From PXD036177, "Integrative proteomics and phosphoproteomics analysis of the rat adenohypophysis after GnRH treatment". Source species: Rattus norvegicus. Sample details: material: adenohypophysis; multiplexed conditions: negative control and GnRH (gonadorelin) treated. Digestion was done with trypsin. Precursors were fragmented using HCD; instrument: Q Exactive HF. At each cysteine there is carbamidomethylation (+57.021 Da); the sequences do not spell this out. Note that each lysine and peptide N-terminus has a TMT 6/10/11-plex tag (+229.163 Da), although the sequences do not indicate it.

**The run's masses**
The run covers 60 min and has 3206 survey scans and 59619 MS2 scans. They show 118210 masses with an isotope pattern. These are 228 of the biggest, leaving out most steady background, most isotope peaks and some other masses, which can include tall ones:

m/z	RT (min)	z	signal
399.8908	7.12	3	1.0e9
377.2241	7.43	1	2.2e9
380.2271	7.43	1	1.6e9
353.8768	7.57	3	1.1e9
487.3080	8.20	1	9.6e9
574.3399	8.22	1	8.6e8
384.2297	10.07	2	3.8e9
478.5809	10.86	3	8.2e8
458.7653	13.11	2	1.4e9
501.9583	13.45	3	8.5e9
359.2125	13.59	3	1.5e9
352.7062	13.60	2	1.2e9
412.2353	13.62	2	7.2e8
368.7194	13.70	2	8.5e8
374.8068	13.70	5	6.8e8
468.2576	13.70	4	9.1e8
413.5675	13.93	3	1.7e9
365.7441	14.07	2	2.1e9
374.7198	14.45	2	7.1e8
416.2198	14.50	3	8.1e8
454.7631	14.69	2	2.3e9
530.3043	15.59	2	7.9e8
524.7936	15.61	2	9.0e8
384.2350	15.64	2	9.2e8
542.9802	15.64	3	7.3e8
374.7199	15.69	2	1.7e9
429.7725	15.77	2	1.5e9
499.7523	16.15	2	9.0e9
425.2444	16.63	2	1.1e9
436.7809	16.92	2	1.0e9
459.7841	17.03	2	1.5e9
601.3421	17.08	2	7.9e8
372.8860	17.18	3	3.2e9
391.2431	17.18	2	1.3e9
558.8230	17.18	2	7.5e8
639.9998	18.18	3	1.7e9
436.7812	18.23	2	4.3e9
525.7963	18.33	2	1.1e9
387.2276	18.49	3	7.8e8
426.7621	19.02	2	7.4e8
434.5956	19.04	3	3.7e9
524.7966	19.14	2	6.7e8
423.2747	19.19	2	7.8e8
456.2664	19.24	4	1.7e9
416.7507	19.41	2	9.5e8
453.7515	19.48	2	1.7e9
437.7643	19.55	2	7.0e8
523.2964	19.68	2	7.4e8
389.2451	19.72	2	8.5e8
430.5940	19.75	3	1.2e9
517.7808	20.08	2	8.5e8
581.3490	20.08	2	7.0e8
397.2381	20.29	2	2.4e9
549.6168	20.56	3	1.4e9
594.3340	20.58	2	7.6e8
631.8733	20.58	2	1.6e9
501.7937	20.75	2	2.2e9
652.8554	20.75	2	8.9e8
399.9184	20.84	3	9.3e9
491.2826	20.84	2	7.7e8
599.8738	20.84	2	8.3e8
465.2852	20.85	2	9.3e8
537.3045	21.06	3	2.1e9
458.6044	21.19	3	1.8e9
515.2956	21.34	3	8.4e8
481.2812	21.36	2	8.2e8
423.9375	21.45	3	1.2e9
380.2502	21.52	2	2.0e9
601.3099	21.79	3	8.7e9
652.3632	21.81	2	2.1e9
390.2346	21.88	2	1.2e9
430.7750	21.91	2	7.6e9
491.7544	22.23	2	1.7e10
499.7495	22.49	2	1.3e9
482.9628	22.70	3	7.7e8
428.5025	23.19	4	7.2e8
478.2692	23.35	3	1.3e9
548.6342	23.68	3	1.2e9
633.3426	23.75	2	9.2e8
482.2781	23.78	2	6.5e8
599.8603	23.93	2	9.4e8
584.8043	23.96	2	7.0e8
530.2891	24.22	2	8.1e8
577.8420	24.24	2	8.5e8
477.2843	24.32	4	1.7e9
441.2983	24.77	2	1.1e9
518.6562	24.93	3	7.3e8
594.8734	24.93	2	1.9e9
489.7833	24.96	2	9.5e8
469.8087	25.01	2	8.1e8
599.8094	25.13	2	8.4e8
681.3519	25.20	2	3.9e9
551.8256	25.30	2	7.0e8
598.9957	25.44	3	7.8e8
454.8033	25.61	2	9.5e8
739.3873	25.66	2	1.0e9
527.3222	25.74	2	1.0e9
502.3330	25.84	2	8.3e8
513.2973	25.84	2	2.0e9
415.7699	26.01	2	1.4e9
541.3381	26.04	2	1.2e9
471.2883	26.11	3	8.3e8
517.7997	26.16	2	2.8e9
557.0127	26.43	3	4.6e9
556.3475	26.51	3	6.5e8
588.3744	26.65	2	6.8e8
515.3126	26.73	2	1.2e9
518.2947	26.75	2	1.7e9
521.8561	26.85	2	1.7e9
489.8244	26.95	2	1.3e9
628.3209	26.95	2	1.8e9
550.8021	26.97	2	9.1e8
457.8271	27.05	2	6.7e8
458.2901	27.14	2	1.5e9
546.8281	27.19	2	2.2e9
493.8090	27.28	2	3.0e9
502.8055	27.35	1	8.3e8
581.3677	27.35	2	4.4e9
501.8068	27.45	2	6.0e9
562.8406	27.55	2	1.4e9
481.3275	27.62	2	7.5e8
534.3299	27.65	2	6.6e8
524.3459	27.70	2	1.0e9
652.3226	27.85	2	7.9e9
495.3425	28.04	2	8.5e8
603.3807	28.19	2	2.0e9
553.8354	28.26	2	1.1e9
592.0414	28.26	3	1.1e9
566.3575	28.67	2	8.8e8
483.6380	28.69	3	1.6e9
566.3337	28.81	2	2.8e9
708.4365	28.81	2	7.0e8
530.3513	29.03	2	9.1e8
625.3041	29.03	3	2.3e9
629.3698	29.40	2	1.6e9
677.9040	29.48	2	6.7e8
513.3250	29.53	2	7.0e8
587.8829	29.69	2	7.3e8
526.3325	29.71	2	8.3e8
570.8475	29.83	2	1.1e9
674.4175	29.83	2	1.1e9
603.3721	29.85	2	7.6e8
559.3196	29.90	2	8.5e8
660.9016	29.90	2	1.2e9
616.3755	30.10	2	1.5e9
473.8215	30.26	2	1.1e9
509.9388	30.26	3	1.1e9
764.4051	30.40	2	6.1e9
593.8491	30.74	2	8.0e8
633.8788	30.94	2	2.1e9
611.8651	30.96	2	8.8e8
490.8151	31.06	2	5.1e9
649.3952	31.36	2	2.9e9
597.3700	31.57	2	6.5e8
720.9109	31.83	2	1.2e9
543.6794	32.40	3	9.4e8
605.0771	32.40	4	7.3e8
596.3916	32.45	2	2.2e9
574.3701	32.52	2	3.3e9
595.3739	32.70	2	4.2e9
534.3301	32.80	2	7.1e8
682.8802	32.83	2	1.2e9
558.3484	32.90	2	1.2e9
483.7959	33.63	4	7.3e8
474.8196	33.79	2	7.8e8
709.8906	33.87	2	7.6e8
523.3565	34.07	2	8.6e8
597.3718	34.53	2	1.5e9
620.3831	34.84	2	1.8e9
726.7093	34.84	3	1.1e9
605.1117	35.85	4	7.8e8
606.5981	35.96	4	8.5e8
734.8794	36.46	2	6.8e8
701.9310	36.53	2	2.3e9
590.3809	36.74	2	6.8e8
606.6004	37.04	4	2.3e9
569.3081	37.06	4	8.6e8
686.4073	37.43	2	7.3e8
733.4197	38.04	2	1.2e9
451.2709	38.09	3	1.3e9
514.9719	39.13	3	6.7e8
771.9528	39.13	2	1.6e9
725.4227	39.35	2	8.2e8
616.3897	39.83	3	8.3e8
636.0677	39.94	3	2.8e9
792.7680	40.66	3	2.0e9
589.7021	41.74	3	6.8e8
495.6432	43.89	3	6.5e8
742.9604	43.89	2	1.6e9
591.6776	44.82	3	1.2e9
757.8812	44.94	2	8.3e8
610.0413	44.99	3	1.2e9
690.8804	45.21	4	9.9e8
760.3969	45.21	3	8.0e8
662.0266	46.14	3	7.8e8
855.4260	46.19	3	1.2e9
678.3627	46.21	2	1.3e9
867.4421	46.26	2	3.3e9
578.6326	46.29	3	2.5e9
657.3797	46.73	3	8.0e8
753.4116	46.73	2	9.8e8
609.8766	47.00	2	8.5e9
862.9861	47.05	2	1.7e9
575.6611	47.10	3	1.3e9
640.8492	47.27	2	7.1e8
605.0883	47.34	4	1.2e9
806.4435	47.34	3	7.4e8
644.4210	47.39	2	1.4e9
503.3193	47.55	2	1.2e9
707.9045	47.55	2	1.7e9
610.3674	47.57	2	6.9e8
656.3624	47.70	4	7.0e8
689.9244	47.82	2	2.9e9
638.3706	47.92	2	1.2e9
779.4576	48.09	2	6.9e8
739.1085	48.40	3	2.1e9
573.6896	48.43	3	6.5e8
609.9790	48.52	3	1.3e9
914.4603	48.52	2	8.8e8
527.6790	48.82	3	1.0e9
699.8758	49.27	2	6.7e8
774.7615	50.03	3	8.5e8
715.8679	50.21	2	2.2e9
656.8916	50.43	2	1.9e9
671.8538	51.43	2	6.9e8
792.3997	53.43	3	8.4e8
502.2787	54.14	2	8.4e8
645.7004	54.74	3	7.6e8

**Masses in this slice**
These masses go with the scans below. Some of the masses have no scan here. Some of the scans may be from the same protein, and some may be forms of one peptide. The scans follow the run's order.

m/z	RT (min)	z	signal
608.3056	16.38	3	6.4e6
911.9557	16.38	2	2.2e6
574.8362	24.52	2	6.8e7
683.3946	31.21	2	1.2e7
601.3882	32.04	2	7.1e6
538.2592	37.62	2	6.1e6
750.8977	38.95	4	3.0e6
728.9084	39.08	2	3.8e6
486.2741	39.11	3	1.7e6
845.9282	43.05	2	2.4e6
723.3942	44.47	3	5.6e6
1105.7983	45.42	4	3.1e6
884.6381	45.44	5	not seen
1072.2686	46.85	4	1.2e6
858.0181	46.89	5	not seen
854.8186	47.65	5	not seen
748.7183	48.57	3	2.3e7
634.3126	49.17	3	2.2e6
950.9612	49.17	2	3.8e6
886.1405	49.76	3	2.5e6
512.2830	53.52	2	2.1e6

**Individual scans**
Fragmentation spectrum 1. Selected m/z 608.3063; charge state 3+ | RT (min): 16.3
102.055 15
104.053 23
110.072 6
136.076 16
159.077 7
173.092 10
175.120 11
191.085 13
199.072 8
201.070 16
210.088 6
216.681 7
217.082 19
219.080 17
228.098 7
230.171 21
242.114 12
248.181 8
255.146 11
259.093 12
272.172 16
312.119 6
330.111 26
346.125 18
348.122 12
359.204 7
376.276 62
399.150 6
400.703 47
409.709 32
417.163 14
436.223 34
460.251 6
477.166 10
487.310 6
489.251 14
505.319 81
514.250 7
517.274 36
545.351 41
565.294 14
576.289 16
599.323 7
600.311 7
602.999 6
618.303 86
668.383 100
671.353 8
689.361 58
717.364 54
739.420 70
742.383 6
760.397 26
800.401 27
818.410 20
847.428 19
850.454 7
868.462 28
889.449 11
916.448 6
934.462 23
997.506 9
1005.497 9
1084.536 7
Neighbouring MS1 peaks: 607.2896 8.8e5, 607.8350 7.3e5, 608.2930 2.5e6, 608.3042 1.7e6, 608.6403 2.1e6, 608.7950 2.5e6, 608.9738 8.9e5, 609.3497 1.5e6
Peak annotations:
* 175.120 = y1
* 272.172 = y2
* 359.204 = y3
* 460.251 = y4
* 517.274 = y5
* 689.361 = y7
* 760.397 = y8
* 847.428 = y9
* 934.462 = y10
* 1005.497 = y11
* 489.251 = b3
* 717.364 = b5
* 818.410 = b6
* 889.449 = b7
* 255.146 = y2-NH3
* 600.311 = y6-H2O
* 671.353 = y7-H2O
* 742.383 = y8-H2O
* 916.448 = y10-H2O
* 800.401 = b6-H2O
* 102.055 = immonium E
* 230.171 = cleaved tag
Candidate sequences: {"GSDEVTASSAATGTSPR": "99%"}
Source protein: Calpastatin (Cast, P27321)

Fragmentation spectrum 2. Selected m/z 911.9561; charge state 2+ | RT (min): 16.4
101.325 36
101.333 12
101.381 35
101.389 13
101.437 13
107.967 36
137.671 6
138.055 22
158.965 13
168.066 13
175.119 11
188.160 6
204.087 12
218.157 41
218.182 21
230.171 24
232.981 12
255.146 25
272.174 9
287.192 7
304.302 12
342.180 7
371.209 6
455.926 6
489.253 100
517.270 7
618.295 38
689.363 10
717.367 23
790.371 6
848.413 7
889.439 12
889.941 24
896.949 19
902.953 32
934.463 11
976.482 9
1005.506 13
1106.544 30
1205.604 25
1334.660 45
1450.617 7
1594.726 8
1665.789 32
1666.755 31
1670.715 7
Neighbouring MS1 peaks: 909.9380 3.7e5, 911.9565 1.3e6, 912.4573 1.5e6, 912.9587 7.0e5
The same neutral mass as scan 1, at another charge and at about the same time. Shared peaks include scan 1's b5, b7, y1, y2, y5, y7, y10 and y11.
Peak annotations:
* 175.119 = y1
* 272.174 = y2
* 517.270 = y5
* 689.363 = y7
* 934.463 = y10
* 1005.506 = y11
* 1106.544 = y12
* 1334.660 = y14
* 287.192 = b1
* 489.253 = b3
* 618.295 = b4
* 717.367 = b5
* 889.439 = b7
* 976.482 = b8
* 1205.604 = b11
* 255.146 = y2-NH3
* 342.180 = y3-NH3
* 902.953 = precursor-H2O 2+
* 230.171 = cleaved tag
Candidate sequences: {"GSDEVTASSAATGTSPR": "99%"}
Source protein: Calpastatin (Cast, P27321)

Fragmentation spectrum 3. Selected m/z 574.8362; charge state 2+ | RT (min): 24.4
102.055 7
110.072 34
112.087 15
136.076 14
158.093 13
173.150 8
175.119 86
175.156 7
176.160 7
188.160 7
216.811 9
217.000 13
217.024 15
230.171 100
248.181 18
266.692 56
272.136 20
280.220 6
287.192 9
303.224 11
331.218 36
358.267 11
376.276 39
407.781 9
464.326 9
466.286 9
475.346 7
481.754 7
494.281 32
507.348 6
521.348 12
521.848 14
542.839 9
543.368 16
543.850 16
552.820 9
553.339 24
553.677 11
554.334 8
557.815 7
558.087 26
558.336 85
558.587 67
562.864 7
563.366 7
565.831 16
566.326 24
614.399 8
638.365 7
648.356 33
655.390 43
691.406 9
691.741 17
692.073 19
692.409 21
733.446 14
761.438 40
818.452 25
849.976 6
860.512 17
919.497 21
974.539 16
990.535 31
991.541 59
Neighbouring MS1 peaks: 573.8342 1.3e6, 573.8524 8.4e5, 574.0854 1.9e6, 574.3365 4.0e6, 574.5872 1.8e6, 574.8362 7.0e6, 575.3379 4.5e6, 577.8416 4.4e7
Peak annotations:
* 175.119 = y1
* 558.336 = y5
* 655.390 = y6
* 818.452 = y7
* 331.218 = b1
* 494.281 = b2
* 648.356 = b4
* 761.438 = b5
* 860.512 = b6
* 158.093 = y1-NH3
* 272.136 = y2-NH3
* 638.365 = y6-NH3
* 303.224 = a1
* 466.286 = a2
* 733.446 = a5
* 565.831 = precursor-H2O 2+
* 566.326 = precursor-NH3 2+
* 112.087 = immonium R-NH3
* 136.076 = immonium Y
* 230.171 = cleaved tag
Candidate sequences: {"TYPGIVNR": "99%"}
Source protein: Coxsackie virus and adenovirus receptor-like 1 (Cxadrl1, G3V9H2)

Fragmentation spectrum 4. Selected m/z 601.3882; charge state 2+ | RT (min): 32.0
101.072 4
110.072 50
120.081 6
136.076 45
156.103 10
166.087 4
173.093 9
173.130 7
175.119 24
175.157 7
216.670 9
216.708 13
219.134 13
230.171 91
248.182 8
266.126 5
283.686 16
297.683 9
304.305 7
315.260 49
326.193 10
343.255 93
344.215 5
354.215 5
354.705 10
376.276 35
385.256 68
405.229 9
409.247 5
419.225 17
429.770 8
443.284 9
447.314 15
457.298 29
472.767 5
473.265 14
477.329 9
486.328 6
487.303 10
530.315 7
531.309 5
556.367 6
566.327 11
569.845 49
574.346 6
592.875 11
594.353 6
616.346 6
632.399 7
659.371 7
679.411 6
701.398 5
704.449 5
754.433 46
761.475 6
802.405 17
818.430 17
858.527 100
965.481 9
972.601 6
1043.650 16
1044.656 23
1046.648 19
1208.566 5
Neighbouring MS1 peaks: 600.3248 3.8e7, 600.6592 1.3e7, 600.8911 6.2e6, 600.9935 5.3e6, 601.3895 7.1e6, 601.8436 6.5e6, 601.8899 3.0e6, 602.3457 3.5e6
Peak annotations:
* 376.276 = y1
* 447.314 = y2
* 632.399 = y4
* 343.255 = b1
* 457.298 = b2
* 315.260 = a1
* 592.875 = precursor-NH3 2+
* 230.171 = cleaved tag
Candidate sequences: {"LNINAAK": "60%"}
Source protein: Adenosine deaminase (Ada, Q920P6), if the peptide is right

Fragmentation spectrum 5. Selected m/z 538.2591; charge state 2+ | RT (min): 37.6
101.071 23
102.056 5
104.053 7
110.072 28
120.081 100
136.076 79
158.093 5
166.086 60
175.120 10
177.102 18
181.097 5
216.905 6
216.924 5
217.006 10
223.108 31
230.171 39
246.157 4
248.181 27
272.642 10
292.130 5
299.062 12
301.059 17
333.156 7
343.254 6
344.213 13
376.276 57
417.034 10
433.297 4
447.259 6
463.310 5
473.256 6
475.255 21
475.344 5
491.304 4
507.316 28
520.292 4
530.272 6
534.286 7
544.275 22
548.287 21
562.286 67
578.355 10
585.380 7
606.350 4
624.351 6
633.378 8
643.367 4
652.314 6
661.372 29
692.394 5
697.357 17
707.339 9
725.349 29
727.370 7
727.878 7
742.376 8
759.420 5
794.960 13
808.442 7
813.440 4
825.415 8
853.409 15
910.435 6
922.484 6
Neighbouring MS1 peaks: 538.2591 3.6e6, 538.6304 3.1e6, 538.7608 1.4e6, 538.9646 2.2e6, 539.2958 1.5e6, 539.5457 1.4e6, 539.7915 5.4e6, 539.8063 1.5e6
Peak annotations:
* 166.086 = y1
* 223.108 = y2
* 344.213 = b1
* 475.255 = b2
* 562.286 = b3
* 725.349 = b4
* 853.409 = b5
* 910.435 = b6
* 333.156 = y3-H2O
* 544.275 = b3-H2O
* 707.339 = b4-H2O
* 447.259 = a2
* 534.286 = a3
* 697.357 = a4
* 825.415 = a5
* 292.130 = int YQ
* 101.071 = immonium Q
* 104.053 = immonium M
* 120.081 = immonium F
* 136.076 = immonium Y
* 230.171 = cleaved tag
Candidate sequences: {"NMSYQGF": "98%"}
Source protein: Leucine--tRNA ligase, cytoplasmic (Lars1, Q5PPJ6)

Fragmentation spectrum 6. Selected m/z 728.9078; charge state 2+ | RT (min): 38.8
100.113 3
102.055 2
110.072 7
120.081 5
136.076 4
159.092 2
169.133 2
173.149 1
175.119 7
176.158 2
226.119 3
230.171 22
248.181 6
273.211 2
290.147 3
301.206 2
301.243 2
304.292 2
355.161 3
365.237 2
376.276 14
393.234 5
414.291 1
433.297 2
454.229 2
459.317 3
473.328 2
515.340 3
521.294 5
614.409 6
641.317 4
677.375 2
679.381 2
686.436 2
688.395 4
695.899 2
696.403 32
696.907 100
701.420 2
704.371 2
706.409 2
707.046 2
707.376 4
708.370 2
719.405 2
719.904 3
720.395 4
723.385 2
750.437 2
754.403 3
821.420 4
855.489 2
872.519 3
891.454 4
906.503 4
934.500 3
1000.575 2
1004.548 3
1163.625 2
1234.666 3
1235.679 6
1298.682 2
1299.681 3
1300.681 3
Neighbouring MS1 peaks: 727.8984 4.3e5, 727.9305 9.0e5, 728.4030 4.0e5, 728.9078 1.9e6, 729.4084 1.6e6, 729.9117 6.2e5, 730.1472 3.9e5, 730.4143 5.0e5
Peak annotations:
* 376.276 = y1
* 750.437 = y4
* 393.234 = b1
* 521.294 = b2
* 707.376 = b3
* 821.420 = b4
* 934.500 = b5
* 459.317 = y2-CH4SO
* 872.519 = y5-CH4SO
* 1000.575 = y6-CH4SO
* 365.237 = a1
* 679.381 = a3
* 906.503 = a5
* 696.907 = precursor-CH4SO 2+
* 719.904 = precursor-H2O 2+
* 720.395 = precursor-NH3 2+
* 136.076 = immonium Y
* 159.092 = immonium W
* 230.171 = cleaved tag
Candidate sequences: {"YQWNIM[Oxidation]K": "99%"}
Source protein: Leucine--tRNA ligase, cytoplasmic (Lars1, Q5PPJ6)

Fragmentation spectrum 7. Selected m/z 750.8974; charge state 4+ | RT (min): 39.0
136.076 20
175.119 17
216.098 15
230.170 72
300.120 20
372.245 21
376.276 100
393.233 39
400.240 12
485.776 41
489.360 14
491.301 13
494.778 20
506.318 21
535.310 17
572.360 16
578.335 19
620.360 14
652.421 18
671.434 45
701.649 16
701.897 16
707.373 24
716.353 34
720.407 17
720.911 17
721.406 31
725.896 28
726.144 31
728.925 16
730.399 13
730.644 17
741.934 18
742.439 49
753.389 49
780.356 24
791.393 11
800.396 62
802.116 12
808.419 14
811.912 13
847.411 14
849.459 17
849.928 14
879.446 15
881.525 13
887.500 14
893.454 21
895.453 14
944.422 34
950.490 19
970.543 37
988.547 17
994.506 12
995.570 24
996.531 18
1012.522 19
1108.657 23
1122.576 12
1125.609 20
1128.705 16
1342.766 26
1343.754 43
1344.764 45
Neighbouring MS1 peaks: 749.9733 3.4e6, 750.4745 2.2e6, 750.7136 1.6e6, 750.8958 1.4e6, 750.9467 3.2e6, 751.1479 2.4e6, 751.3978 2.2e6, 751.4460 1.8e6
Peak annotations:
* 175.119 = y1
* 753.389 = y7
* 895.453 = y9
* 716.353 = y14 2+
* 800.396 = y16 2+
* 849.928 = y17 2+
* 572.360 = b4
* 671.434 = b5
* 887.500 = b7
* 988.547 = b8
* 791.393 = y16-H2O 2+
* 970.543 = b8-H2O
* 994.506 = b18-NH3 2+
* 230.170 = cleaved tag
Candidate sequences: {"LSAAVSETVSQVPAPSNHTAAPPPGTER": "90%"}
Source protein: Calpastatin (Cast, P27321)
Another precursor seems to contribute: YLNTQYIK/2 at m/z 750.95, with y1 376.276, y2 489.360, b2 506.318, b3 620.360, y3 652.421, b4 721.406, y5 881.525, y6 995.570, b6 1012.522, y7 1108.657, b7 1125.609

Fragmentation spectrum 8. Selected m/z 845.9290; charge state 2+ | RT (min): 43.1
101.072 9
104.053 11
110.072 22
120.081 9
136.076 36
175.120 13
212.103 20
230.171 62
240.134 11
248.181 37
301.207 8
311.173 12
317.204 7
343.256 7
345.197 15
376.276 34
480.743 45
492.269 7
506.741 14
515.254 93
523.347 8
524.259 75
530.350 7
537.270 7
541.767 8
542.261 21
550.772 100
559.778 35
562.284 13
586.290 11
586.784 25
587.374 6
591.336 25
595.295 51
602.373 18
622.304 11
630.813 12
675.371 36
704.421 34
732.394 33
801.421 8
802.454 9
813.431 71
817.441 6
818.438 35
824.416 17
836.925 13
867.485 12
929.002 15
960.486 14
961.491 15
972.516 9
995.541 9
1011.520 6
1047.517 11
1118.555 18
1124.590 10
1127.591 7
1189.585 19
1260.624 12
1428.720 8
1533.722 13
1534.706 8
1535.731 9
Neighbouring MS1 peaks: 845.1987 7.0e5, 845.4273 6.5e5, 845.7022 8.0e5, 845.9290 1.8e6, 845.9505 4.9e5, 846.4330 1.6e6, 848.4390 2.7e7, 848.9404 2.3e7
Peak annotations:
* 376.276 = y1
* 523.347 = y2
* 1011.520 = y6
* 345.197 = b1
* 515.254 = b3-H2O
* 317.204 = a1
* 836.925 = precursor-H2O 2+
* 104.053 = immonium M
* 120.081 = immonium F
* 230.171 = cleaved tag
Candidate sequences: {"DMGFTEEEFK": "90%"}
Source protein: Adenosine deaminase (Ada, Q920P6)

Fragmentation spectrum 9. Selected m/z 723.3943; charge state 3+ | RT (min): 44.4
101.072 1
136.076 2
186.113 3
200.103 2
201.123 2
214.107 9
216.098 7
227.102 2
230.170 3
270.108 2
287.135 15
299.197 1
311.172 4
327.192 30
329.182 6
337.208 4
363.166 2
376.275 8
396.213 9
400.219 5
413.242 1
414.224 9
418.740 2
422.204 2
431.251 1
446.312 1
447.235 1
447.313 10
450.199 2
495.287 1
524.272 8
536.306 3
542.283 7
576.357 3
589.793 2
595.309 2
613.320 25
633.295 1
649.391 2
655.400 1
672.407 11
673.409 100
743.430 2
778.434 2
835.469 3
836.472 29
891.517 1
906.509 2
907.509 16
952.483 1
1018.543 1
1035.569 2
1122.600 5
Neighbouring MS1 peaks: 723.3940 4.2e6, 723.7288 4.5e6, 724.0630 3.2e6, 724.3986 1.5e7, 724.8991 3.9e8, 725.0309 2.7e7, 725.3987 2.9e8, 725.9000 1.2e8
Peak annotations:
* 376.275 = y1
* 536.306 = y2
* 649.391 = y3
* 778.434 = y4
* 891.517 = y5
* 495.287 = b2
* 952.483 = b6
* 589.793 = b8 2+
* 101.072 = immonium Q
* 230.170 = cleaved tag
Candidate sequences: {"HQPSWSPEVLELCK": "90%"}
Source protein: Adenosine deaminase (Ada, Q920P6)

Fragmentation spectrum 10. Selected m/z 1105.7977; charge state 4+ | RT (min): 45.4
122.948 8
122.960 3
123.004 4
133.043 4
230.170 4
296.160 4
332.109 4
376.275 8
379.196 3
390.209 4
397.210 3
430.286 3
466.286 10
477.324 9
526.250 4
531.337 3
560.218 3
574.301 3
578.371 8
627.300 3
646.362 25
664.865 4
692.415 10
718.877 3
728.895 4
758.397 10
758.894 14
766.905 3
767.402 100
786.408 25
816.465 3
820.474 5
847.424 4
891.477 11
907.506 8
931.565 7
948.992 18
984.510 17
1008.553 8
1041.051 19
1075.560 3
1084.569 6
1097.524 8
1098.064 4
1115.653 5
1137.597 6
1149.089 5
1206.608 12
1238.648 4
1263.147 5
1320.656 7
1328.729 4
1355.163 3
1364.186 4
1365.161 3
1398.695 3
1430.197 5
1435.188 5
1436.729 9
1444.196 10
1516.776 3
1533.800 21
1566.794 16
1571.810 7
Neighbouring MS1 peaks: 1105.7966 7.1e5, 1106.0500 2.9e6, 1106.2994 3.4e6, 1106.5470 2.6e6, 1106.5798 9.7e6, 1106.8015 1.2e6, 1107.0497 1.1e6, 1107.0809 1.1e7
Peak annotations:
* 376.275 = y1
* 477.324 = y2
* 578.371 = y3
* 692.415 = y4
* 820.474 = y5
* 907.506 = y6
* 1008.553 = y7
* 1137.597 = y8
* 1238.648 = y9
* 718.877 = y11 2+
* 1533.800 = y12
* 767.402 = y12 2+
* 847.424 = y13 2+
* 574.301 = b3
* 931.565 = b4
* 466.286 = b4 2+
* 1328.729 = b8
* 664.865 = b8 2+
* 728.895 = b9 2+
* 1571.810 = b10
* 786.408 = b10 2+
* 891.477 = b12 2+
* 948.992 = b13 2+
* 984.510 = b14 2+
* 1041.051 = b15 2+
* 1084.569 = b16 2+
* 1149.089 = b17 2+
* 1206.608 = b18 2+
* 1263.147 = b19 2+
* 1320.656 = b20 2+
* 1364.186 = b21 2+
* 1444.196 = b22 2+
* 1516.776 = y12-NH3
* 758.397 = y12-H2O 2+
* 758.894 = y12-NH3 2+
* 1075.560 = b16-H2O 2+
* 1355.163 = b21-H2O 2+
* 1435.188 = b22-H2O 2+
* 296.160 = int PPT
* 332.109 = int SED
* 397.210 = int PIDA
* 526.250 = int PPTTE
* 627.300 = int PPTTET
* 133.043 = immonium C(cam)
* 230.170 = cleaved tag
Candidate sequences: {"NTEKPGQDQDPIDALSEDLDSCPPTTETSQNTTK": "99%"}
Source protein: a variant or close relative of Calpastatin (Cast, P27321)

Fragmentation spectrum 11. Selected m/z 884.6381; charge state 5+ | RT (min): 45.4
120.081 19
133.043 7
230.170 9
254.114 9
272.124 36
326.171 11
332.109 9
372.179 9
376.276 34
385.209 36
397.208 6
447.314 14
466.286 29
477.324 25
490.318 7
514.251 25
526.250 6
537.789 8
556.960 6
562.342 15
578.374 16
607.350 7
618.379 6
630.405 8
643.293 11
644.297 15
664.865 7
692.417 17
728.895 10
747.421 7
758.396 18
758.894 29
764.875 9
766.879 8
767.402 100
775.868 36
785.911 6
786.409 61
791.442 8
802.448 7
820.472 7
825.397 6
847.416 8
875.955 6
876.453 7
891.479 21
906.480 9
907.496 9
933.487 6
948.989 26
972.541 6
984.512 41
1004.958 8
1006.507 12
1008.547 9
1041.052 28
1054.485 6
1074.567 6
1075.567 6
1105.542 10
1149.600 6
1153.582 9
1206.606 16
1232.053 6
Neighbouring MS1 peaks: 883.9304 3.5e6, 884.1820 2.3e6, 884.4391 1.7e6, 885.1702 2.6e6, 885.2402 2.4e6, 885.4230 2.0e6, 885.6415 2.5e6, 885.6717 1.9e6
Peak annotations:
* 376.276 = y1
* 477.324 = y2
* 578.374 = y3
* 692.417 = y4
* 820.472 = y5
* 907.496 = y6
* 1008.547 = y7
* 767.402 = y12 2+
* 847.416 = y13 2+
* 466.286 = b4 2+
* 785.911 = b10 2+
* 758.396 = y12-H2O 2+
* 758.894 = y12-NH3 2+
* 1075.567 = b16-NH3 2+
* 1105.542 = precursor 4+
* 326.171 = int DPI
* 332.109 = int SED
* 397.208 = int PIDA
* 526.250 = int PPTTE
* 133.043 = immonium C(cam)
* 230.170 = cleaved tag
Candidate sequences: {"NTEKLGQ[Ammonia-loss]DQDPIDALSEDLDSCPPTTETSQNTTK": "20%", "NTEKLGQDQ[Ammonia-loss]DPIDALSEDLDSCPPTTETSQNTTK": "20%"}
The peaks do not settle the modification site.
Source protein: Calpastatin (Cast, P27321), if the peptide is right

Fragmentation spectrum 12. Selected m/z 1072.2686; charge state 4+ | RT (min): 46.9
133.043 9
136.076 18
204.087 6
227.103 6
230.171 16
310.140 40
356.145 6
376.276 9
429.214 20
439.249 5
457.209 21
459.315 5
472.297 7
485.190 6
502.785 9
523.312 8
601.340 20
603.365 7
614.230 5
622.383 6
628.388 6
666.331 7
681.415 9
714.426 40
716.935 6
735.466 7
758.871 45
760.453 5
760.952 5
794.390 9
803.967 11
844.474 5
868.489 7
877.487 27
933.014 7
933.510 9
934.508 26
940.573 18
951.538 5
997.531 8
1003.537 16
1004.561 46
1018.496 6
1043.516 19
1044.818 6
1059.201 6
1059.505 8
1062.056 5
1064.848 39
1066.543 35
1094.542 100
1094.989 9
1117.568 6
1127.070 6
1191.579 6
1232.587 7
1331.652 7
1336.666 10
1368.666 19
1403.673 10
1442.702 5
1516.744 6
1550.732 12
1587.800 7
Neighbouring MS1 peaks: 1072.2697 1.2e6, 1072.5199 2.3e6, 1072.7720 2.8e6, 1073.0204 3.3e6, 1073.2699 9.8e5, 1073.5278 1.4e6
Peak annotations:
* 376.276 = y1
* 523.312 = y2
* 622.383 = y3
* 735.466 = y4
* 1004.561 = y7
* 502.785 = y7 2+
* 681.415 = y8 2+
* 716.935 = y9 2+
* 760.453 = y10 2+
* 803.967 = y11 2+
* 868.489 = y12 2+
* 933.014 = y13 2+
* 997.531 = y14 2+
* 1062.056 = y15 2+
* 1368.666 = y20 2+
* 1064.848 = y24 3+
* 472.297 = b2
* 601.340 = b3
* 714.426 = b4
* 877.487 = b5
* 934.508 = b6
* 1094.542 = b7
* 1403.673 = b10
* 1550.732 = b11
* 459.315 = y2-CH4SO
* 940.573 = y7-CH4SO
* 1117.568 = y16-H2O 2+
* 1336.666 = y20-CH4SO 2+
* 1066.543 = a7
* 227.103 = int PE
* 310.140 = int PPD
* 356.145 = int PEE
* 457.209 = int PPDF
* 485.190 = int PEEE
* 603.365 = int SSAK
* 614.230 = int PEEEE
* 133.043 = immonium C(cam)
* 136.076 = immonium Y
* 230.171 = cleaved tag
* 760.952 = y10 2+ M+1
* 933.510 = y13 2+ M+1
Candidate sequences: {"EIELYGCPPDFPEEEEEEEESSAKPGDIVM[Oxidation]K": "99%"}
Source protein: Leucine--tRNA ligase, cytoplasmic (Lars1, Q5PPJ6)

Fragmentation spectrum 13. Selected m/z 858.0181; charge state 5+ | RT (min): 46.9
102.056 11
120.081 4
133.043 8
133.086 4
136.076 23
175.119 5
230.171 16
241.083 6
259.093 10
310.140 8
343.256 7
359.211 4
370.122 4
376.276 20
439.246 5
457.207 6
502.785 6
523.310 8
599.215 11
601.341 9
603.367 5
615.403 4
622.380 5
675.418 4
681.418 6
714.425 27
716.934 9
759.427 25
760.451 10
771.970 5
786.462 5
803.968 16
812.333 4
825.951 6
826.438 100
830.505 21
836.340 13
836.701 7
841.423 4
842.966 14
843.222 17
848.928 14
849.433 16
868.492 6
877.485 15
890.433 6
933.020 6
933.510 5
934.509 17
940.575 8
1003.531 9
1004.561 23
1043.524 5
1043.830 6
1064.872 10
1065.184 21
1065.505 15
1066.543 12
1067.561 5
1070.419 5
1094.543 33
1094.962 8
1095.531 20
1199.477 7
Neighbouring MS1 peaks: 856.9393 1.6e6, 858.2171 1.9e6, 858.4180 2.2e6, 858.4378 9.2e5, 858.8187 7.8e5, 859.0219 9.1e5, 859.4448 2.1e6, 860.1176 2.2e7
The same neutral mass as scan 12, at another charge and at about the same time. Shared peaks include that scan's y7, y7 2+, y8 2+, y9 2+, y10 2+, y11 2+, y12 2+ and y13 2+.
Peak annotations:
* 376.276 = y1
* 523.310 = y2
* 622.380 = y3
* 1004.561 = y7
* 502.785 = y7 2+
* 681.418 = y8 2+
* 716.934 = y9 2+
* 760.451 = y10 2+
* 803.968 = y11 2+
* 868.492 = y12 2+
* 933.020 = y13 2+
* 359.211 = b1
* 601.341 = b3
* 714.425 = b4
* 877.485 = b5
* 934.509 = b6
* 1094.543 = b7
* 771.970 = y11-CH4SO 2+
* 1066.543 = a7
* 310.140 = int PPD
* 457.207 = int PPDF
* 603.367 = int SSAK
* 102.056 = immonium E
* 120.081 = immonium F
* 133.043 = immonium C(cam)
* 136.076 = immonium Y
* 230.171 = cleaved tag
Candidate sequences: {"EIELYGCPPDFPEEEEEEEESSAKPGDIVM[Oxidation]K": "99%"}
Source protein: Leucine--tRNA ligase, cytoplasmic (Lars1, Q5PPJ6)

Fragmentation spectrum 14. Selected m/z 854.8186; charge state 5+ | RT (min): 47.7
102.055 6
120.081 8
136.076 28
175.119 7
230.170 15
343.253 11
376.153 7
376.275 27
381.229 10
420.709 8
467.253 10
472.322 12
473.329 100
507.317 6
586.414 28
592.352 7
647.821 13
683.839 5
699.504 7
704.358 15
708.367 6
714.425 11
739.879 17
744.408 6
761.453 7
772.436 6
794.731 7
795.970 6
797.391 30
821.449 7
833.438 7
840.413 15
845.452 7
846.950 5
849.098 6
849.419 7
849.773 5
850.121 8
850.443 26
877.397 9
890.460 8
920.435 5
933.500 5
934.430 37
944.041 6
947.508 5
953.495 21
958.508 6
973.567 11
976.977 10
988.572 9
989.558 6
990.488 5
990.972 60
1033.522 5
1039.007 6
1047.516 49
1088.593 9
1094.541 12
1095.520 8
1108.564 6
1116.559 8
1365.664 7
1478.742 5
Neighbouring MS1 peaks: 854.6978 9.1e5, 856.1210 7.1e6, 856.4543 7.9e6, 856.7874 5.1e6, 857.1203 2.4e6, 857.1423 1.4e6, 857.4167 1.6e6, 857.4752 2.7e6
Against scan 12, the neutral mass is about 15.99 Da lighter. Recurring here: that scan's b4, b7 and y1. Shifted by that mass, divided by the ion's charge: that scan's y2 to 507.317, y7 to 988.572, y11 2+ to 795.970.
Peak annotations:
* 376.275 = y1
* 507.317 = y2
* 988.572 = y7
* 795.970 = y11 2+
* 714.425 = b4
* 1094.541 = b7
* 102.055 = immonium E
* 120.081 = immonium F
* 136.076 = immonium Y
* 230.170 = cleaved tag
Candidate sequences: {"EIELYGCPPDFPEEEEEEEESSAKPGDIVMK": "60%"}
Source protein: Leucine--tRNA ligase, cytoplasmic (Lars1, Q5PPJ6), if the peptide is right

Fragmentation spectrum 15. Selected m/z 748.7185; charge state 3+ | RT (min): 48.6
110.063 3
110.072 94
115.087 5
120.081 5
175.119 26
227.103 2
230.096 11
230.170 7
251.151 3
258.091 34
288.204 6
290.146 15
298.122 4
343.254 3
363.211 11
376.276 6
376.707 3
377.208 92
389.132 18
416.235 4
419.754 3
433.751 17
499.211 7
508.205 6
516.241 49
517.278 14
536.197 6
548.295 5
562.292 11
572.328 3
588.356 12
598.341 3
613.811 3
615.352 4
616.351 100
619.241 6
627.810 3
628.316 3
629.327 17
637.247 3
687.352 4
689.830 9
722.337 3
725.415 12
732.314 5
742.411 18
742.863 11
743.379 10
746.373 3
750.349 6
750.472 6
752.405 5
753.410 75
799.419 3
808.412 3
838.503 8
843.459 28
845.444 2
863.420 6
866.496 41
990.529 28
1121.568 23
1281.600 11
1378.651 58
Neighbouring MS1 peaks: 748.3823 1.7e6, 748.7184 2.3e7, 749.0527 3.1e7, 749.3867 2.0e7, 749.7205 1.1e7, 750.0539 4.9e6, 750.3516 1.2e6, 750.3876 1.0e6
Peak annotations:
* 175.119 = y1
* 290.146 = y2
* 516.241 = y4
* 629.327 = y5
* 742.411 = y6
* 843.459 = y7
* 990.529 = y8
* 1121.568 = y9
* 1281.600 = y10
* 1378.651 = y11
* 689.830 = y11 2+
* 746.373 = y12 2+
* 416.235 = b2
* 517.278 = b3
* 616.351 = b4
* 753.410 = b5
* 377.208 = b5 2+
* 866.496 = b6
* 433.751 = b6 2+
* 562.292 = b8 2+
* 627.810 = b9 2+
* 808.412 = b12 2+
* 499.211 = y4-NH3
* 598.341 = b4-H2O
* 742.863 = b11-H2O 2+
* 588.356 = a4
* 725.415 = a5
* 838.503 = a6
* 227.103 = int PE
* 230.096 = int PC-CO
* 251.151 = int HL
* 258.091 = int PC
* 389.132 = int PCM
* 536.197 = int PCMF
* 637.247 = int PCMFT
* 110.072 = immonium H
* 120.081 = immonium F
* 230.170 = cleaved tag
* 628.316 = b9 2+ M+1
Candidate sequences: {"GETVHLPCMFTLIPEDR": "99%"}
Source protein: Coxsackie virus and adenovirus receptor-like 1 (Cxadrl1, G3V9H2)

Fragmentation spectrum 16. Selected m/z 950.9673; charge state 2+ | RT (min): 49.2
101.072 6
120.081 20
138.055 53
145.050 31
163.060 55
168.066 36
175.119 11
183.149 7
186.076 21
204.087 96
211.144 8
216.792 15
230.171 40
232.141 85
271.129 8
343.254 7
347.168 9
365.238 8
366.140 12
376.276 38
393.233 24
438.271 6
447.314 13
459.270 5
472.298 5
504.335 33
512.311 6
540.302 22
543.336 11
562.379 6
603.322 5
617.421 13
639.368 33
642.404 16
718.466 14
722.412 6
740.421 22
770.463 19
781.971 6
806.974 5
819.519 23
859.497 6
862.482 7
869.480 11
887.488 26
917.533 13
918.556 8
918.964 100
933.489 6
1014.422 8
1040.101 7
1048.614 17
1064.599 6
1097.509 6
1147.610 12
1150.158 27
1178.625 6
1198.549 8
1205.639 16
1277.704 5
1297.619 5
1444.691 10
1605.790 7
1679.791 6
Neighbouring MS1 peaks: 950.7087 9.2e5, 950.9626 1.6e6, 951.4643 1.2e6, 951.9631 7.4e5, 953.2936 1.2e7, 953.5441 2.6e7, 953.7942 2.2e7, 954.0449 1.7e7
Peak annotations:
* 175.119 = y1
* 232.141 = y2
* 347.168 = y3
* 393.233 = b1
* 540.302 = b2
* 639.368 = b3
* 740.421 = b4
* 887.488 = b5
* 1147.610 = b7
* 1097.509 = y9-CH4SO
* 1198.549 = y10-CH4SO
* 1297.619 = y11-CH4SO
* 1444.691 = y12-CH4SO
* 722.412 = b4-H2O
* 869.480 = b5-H2O
* 1605.790 = b11-CH4SO
* 365.238 = a1
* 512.311 = a2
* 859.497 = a5
* 918.964 = precursor-CH4SO 2+
* 120.081 = immonium F
* 230.171 = cleaved tag
Candidate sequences: {"YFVTFPYPYM[Oxidation]N[Deamidated]GR": "85%", "YFVTFPYP[Oxidation]YMN[Deamidated]GR": "10%"}
The peaks do not settle the modification site.
Source protein: Leucine--tRNA ligase, cytoplasmic (Lars1, Q5PPJ6)

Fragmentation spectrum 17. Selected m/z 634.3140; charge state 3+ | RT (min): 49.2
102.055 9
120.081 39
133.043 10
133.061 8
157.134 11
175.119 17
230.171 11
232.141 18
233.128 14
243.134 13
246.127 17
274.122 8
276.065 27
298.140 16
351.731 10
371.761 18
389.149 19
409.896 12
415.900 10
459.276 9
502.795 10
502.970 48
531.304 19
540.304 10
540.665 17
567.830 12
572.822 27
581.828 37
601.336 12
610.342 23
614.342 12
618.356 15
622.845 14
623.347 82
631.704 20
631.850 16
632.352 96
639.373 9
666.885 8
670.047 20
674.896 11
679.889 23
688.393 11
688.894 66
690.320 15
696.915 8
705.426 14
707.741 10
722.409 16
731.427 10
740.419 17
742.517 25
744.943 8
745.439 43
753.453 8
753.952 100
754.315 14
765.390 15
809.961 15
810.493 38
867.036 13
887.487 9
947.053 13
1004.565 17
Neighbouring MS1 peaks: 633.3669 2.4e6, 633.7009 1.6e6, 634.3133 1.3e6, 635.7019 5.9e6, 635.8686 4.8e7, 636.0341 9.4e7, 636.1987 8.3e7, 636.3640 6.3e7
Peak annotations:
* 175.119 = y1
* 232.141 = y2
* 754.315 = y6
* 540.304 = b2
* 639.373 = b3
* 740.419 = b4
* 887.487 = b5
* 690.320 = y6-CH4SO
* 722.409 = b4-H2O
* 120.081 = immonium F
* 230.171 = cleaved tag
Candidate sequences: {"YFVTFPYPYM[Oxidation]N[Deamidated]GR": "50%"}
Source protein: Leucine--tRNA ligase, cytoplasmic (Lars1, Q5PPJ6), if the peptide is right

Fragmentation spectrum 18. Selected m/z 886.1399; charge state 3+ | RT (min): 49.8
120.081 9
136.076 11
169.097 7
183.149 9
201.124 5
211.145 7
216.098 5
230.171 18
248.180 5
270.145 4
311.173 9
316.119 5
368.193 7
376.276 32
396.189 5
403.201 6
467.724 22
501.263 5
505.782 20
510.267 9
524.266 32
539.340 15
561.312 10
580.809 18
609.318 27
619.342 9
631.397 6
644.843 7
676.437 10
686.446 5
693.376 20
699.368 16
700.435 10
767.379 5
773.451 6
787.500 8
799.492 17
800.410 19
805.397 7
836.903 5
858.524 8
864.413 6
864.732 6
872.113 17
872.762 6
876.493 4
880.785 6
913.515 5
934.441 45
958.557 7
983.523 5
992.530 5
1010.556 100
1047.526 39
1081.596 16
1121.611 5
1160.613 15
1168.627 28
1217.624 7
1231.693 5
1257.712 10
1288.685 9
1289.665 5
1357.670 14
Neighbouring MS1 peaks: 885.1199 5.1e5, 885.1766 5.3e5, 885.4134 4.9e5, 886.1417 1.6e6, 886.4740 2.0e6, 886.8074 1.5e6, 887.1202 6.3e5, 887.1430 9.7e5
Peak annotations:
* 376.276 = y1
* 539.340 = y2
* 699.368 = y3
* 800.410 = y4
* 913.515 = y5
* 1010.556 = y6
* 505.782 = y6 2+
* 1081.596 = y7
* 1168.627 = y8
* 619.342 = b3
* 805.397 = b5
* 934.441 = b6
* 1047.526 = b7
* 1160.613 = b8
* 1217.624 = b9
* 1288.685 = b10
* 992.530 = y6-H2O
* 983.523 = b7-CH4SO
* 1357.670 = b11-H2O
* 169.097 = int AP
* 183.149 = int PL-CO
* 201.124 = int SL
* 211.145 = int PL
* 216.098 = int GAS
* 136.076 = immonium Y
* 230.171 = cleaved tag
Candidate sequences: {"ELM[Oxidation]GEEILGASLSAPLTCYK": "99%"}
Source protein: Leucine--tRNA ligase, cytoplasmic (Lars1, Q5PPJ6)

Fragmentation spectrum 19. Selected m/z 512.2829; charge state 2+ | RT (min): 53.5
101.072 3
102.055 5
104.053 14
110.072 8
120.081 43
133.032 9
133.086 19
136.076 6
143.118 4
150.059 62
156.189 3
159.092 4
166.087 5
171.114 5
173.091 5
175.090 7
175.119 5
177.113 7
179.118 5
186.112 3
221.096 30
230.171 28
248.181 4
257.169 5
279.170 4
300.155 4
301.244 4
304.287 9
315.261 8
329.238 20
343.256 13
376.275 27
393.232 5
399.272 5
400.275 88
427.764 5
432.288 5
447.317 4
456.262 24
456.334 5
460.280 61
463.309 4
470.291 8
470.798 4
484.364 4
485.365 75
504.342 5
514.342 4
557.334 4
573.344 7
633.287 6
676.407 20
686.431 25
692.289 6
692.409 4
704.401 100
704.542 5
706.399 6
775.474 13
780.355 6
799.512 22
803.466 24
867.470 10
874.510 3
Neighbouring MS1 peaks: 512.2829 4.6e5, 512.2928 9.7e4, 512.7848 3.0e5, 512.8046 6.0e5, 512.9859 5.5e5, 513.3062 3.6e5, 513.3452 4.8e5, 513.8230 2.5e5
Peak annotations:
* 150.059 = y1
* 221.096 = y2
* 329.238 = b1
* 460.280 = b2
* 557.334 = b3
* 704.401 = b4
* 803.466 = b5
* 874.510 = b6
* 301.244 = a1
* 432.288 = a2
* 676.407 = a4
* 775.474 = a5
* 104.053 = immonium M
* 120.081 = immonium F
* 230.171 = cleaved tag
Candidate sequences: {"VMPFVAM": "98%"}
Source protein: Leucine--tRNA ligase, cytoplasmic (Lars1, Q5PPJ6)

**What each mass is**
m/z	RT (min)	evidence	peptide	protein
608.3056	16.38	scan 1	GSDEVTASSAATGTSPR	Cast
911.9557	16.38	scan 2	GSDEVTASSAATGTSPR	Cast
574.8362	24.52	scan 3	TYPGIVNR	Cxadrl1
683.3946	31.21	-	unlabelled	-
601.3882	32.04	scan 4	LNINAAK (uncertain)	Ada, if the peptide is right
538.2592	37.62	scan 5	NMSYQGF	Lars1
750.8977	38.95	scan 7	LSAAVSETVSQVPAPSNHTAAPPPGTER	Cast
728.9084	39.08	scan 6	YQWNIM[Oxidation]K	Lars1
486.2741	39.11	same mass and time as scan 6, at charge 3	YQWNIM[Oxidation]K	Lars1
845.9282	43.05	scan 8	DMGFTEEEFK	Ada
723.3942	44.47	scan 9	HQPSWSPEVLELCK	Ada
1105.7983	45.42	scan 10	NTEKPGQDQDPIDALSEDLDSCPPTTETSQNTTK	a variant or close relative of Cast
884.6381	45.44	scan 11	NTEKLGQ[Ammonia-loss]DQDPIDALSEDLDSCPPTTETSQNTTK (only a guess)	Cast, if the peptide is right
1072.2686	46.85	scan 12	EIELYGCPPDFPEEEEEEEESSAKPGDIVM[Oxidation]K	Lars1
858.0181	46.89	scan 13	EIELYGCPPDFPEEEEEEEESSAKPGDIVM[Oxidation]K	Lars1
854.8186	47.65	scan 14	EIELYGCPPDFPEEEEEEEESSAKPGDIVMK (uncertain)	Lars1, if the peptide is right
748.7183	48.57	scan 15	GETVHLPCMFTLIPEDR	Cxadrl1
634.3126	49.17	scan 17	YFVTFPYPYM[Oxidation]N[Deamidated]GR (only a guess)	Lars1, if the peptide is right
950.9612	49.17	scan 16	YFVTFPYPYM[Oxidation]N[Deamidated]GR (site uncertain)	Lars1
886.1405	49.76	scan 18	ELM[Oxidation]GEEILGASLSAPLTCYK	Lars1
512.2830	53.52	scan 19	VMPFVAM	Lars1

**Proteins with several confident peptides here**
- Scans 1, 2, 7 and 10: 3 peptides of Calpastatin (Cast, P27321) or of its close relatives. Scan 11 may belong here too.
- Scans 3 and 15: 2 peptides of Coxsackie virus and adenovirus receptor-like 1 (Cxadrl1, G3V9H2). These scans cover residues 250-257 and 284-300 of its 390 residues.
- Scans 5, 6, 12, 13, 16, 18 and 19: 6 peptides of Leucine--tRNA ligase, cytoplasmic (Lars1, Q5PPJ6). These scans cover residues 48-60, 109-139, 158-164, 335-341, 353-372 and 991-997 of its 1178 residues. Scans 14 and 17 may belong here too.
- Scans 8 and 9: 2 peptides of Adenosine deaminase (Ada, Q920P6). These scans cover residues 157-170 and 314-323 of its 352 residues. Scan 4 may belong here too.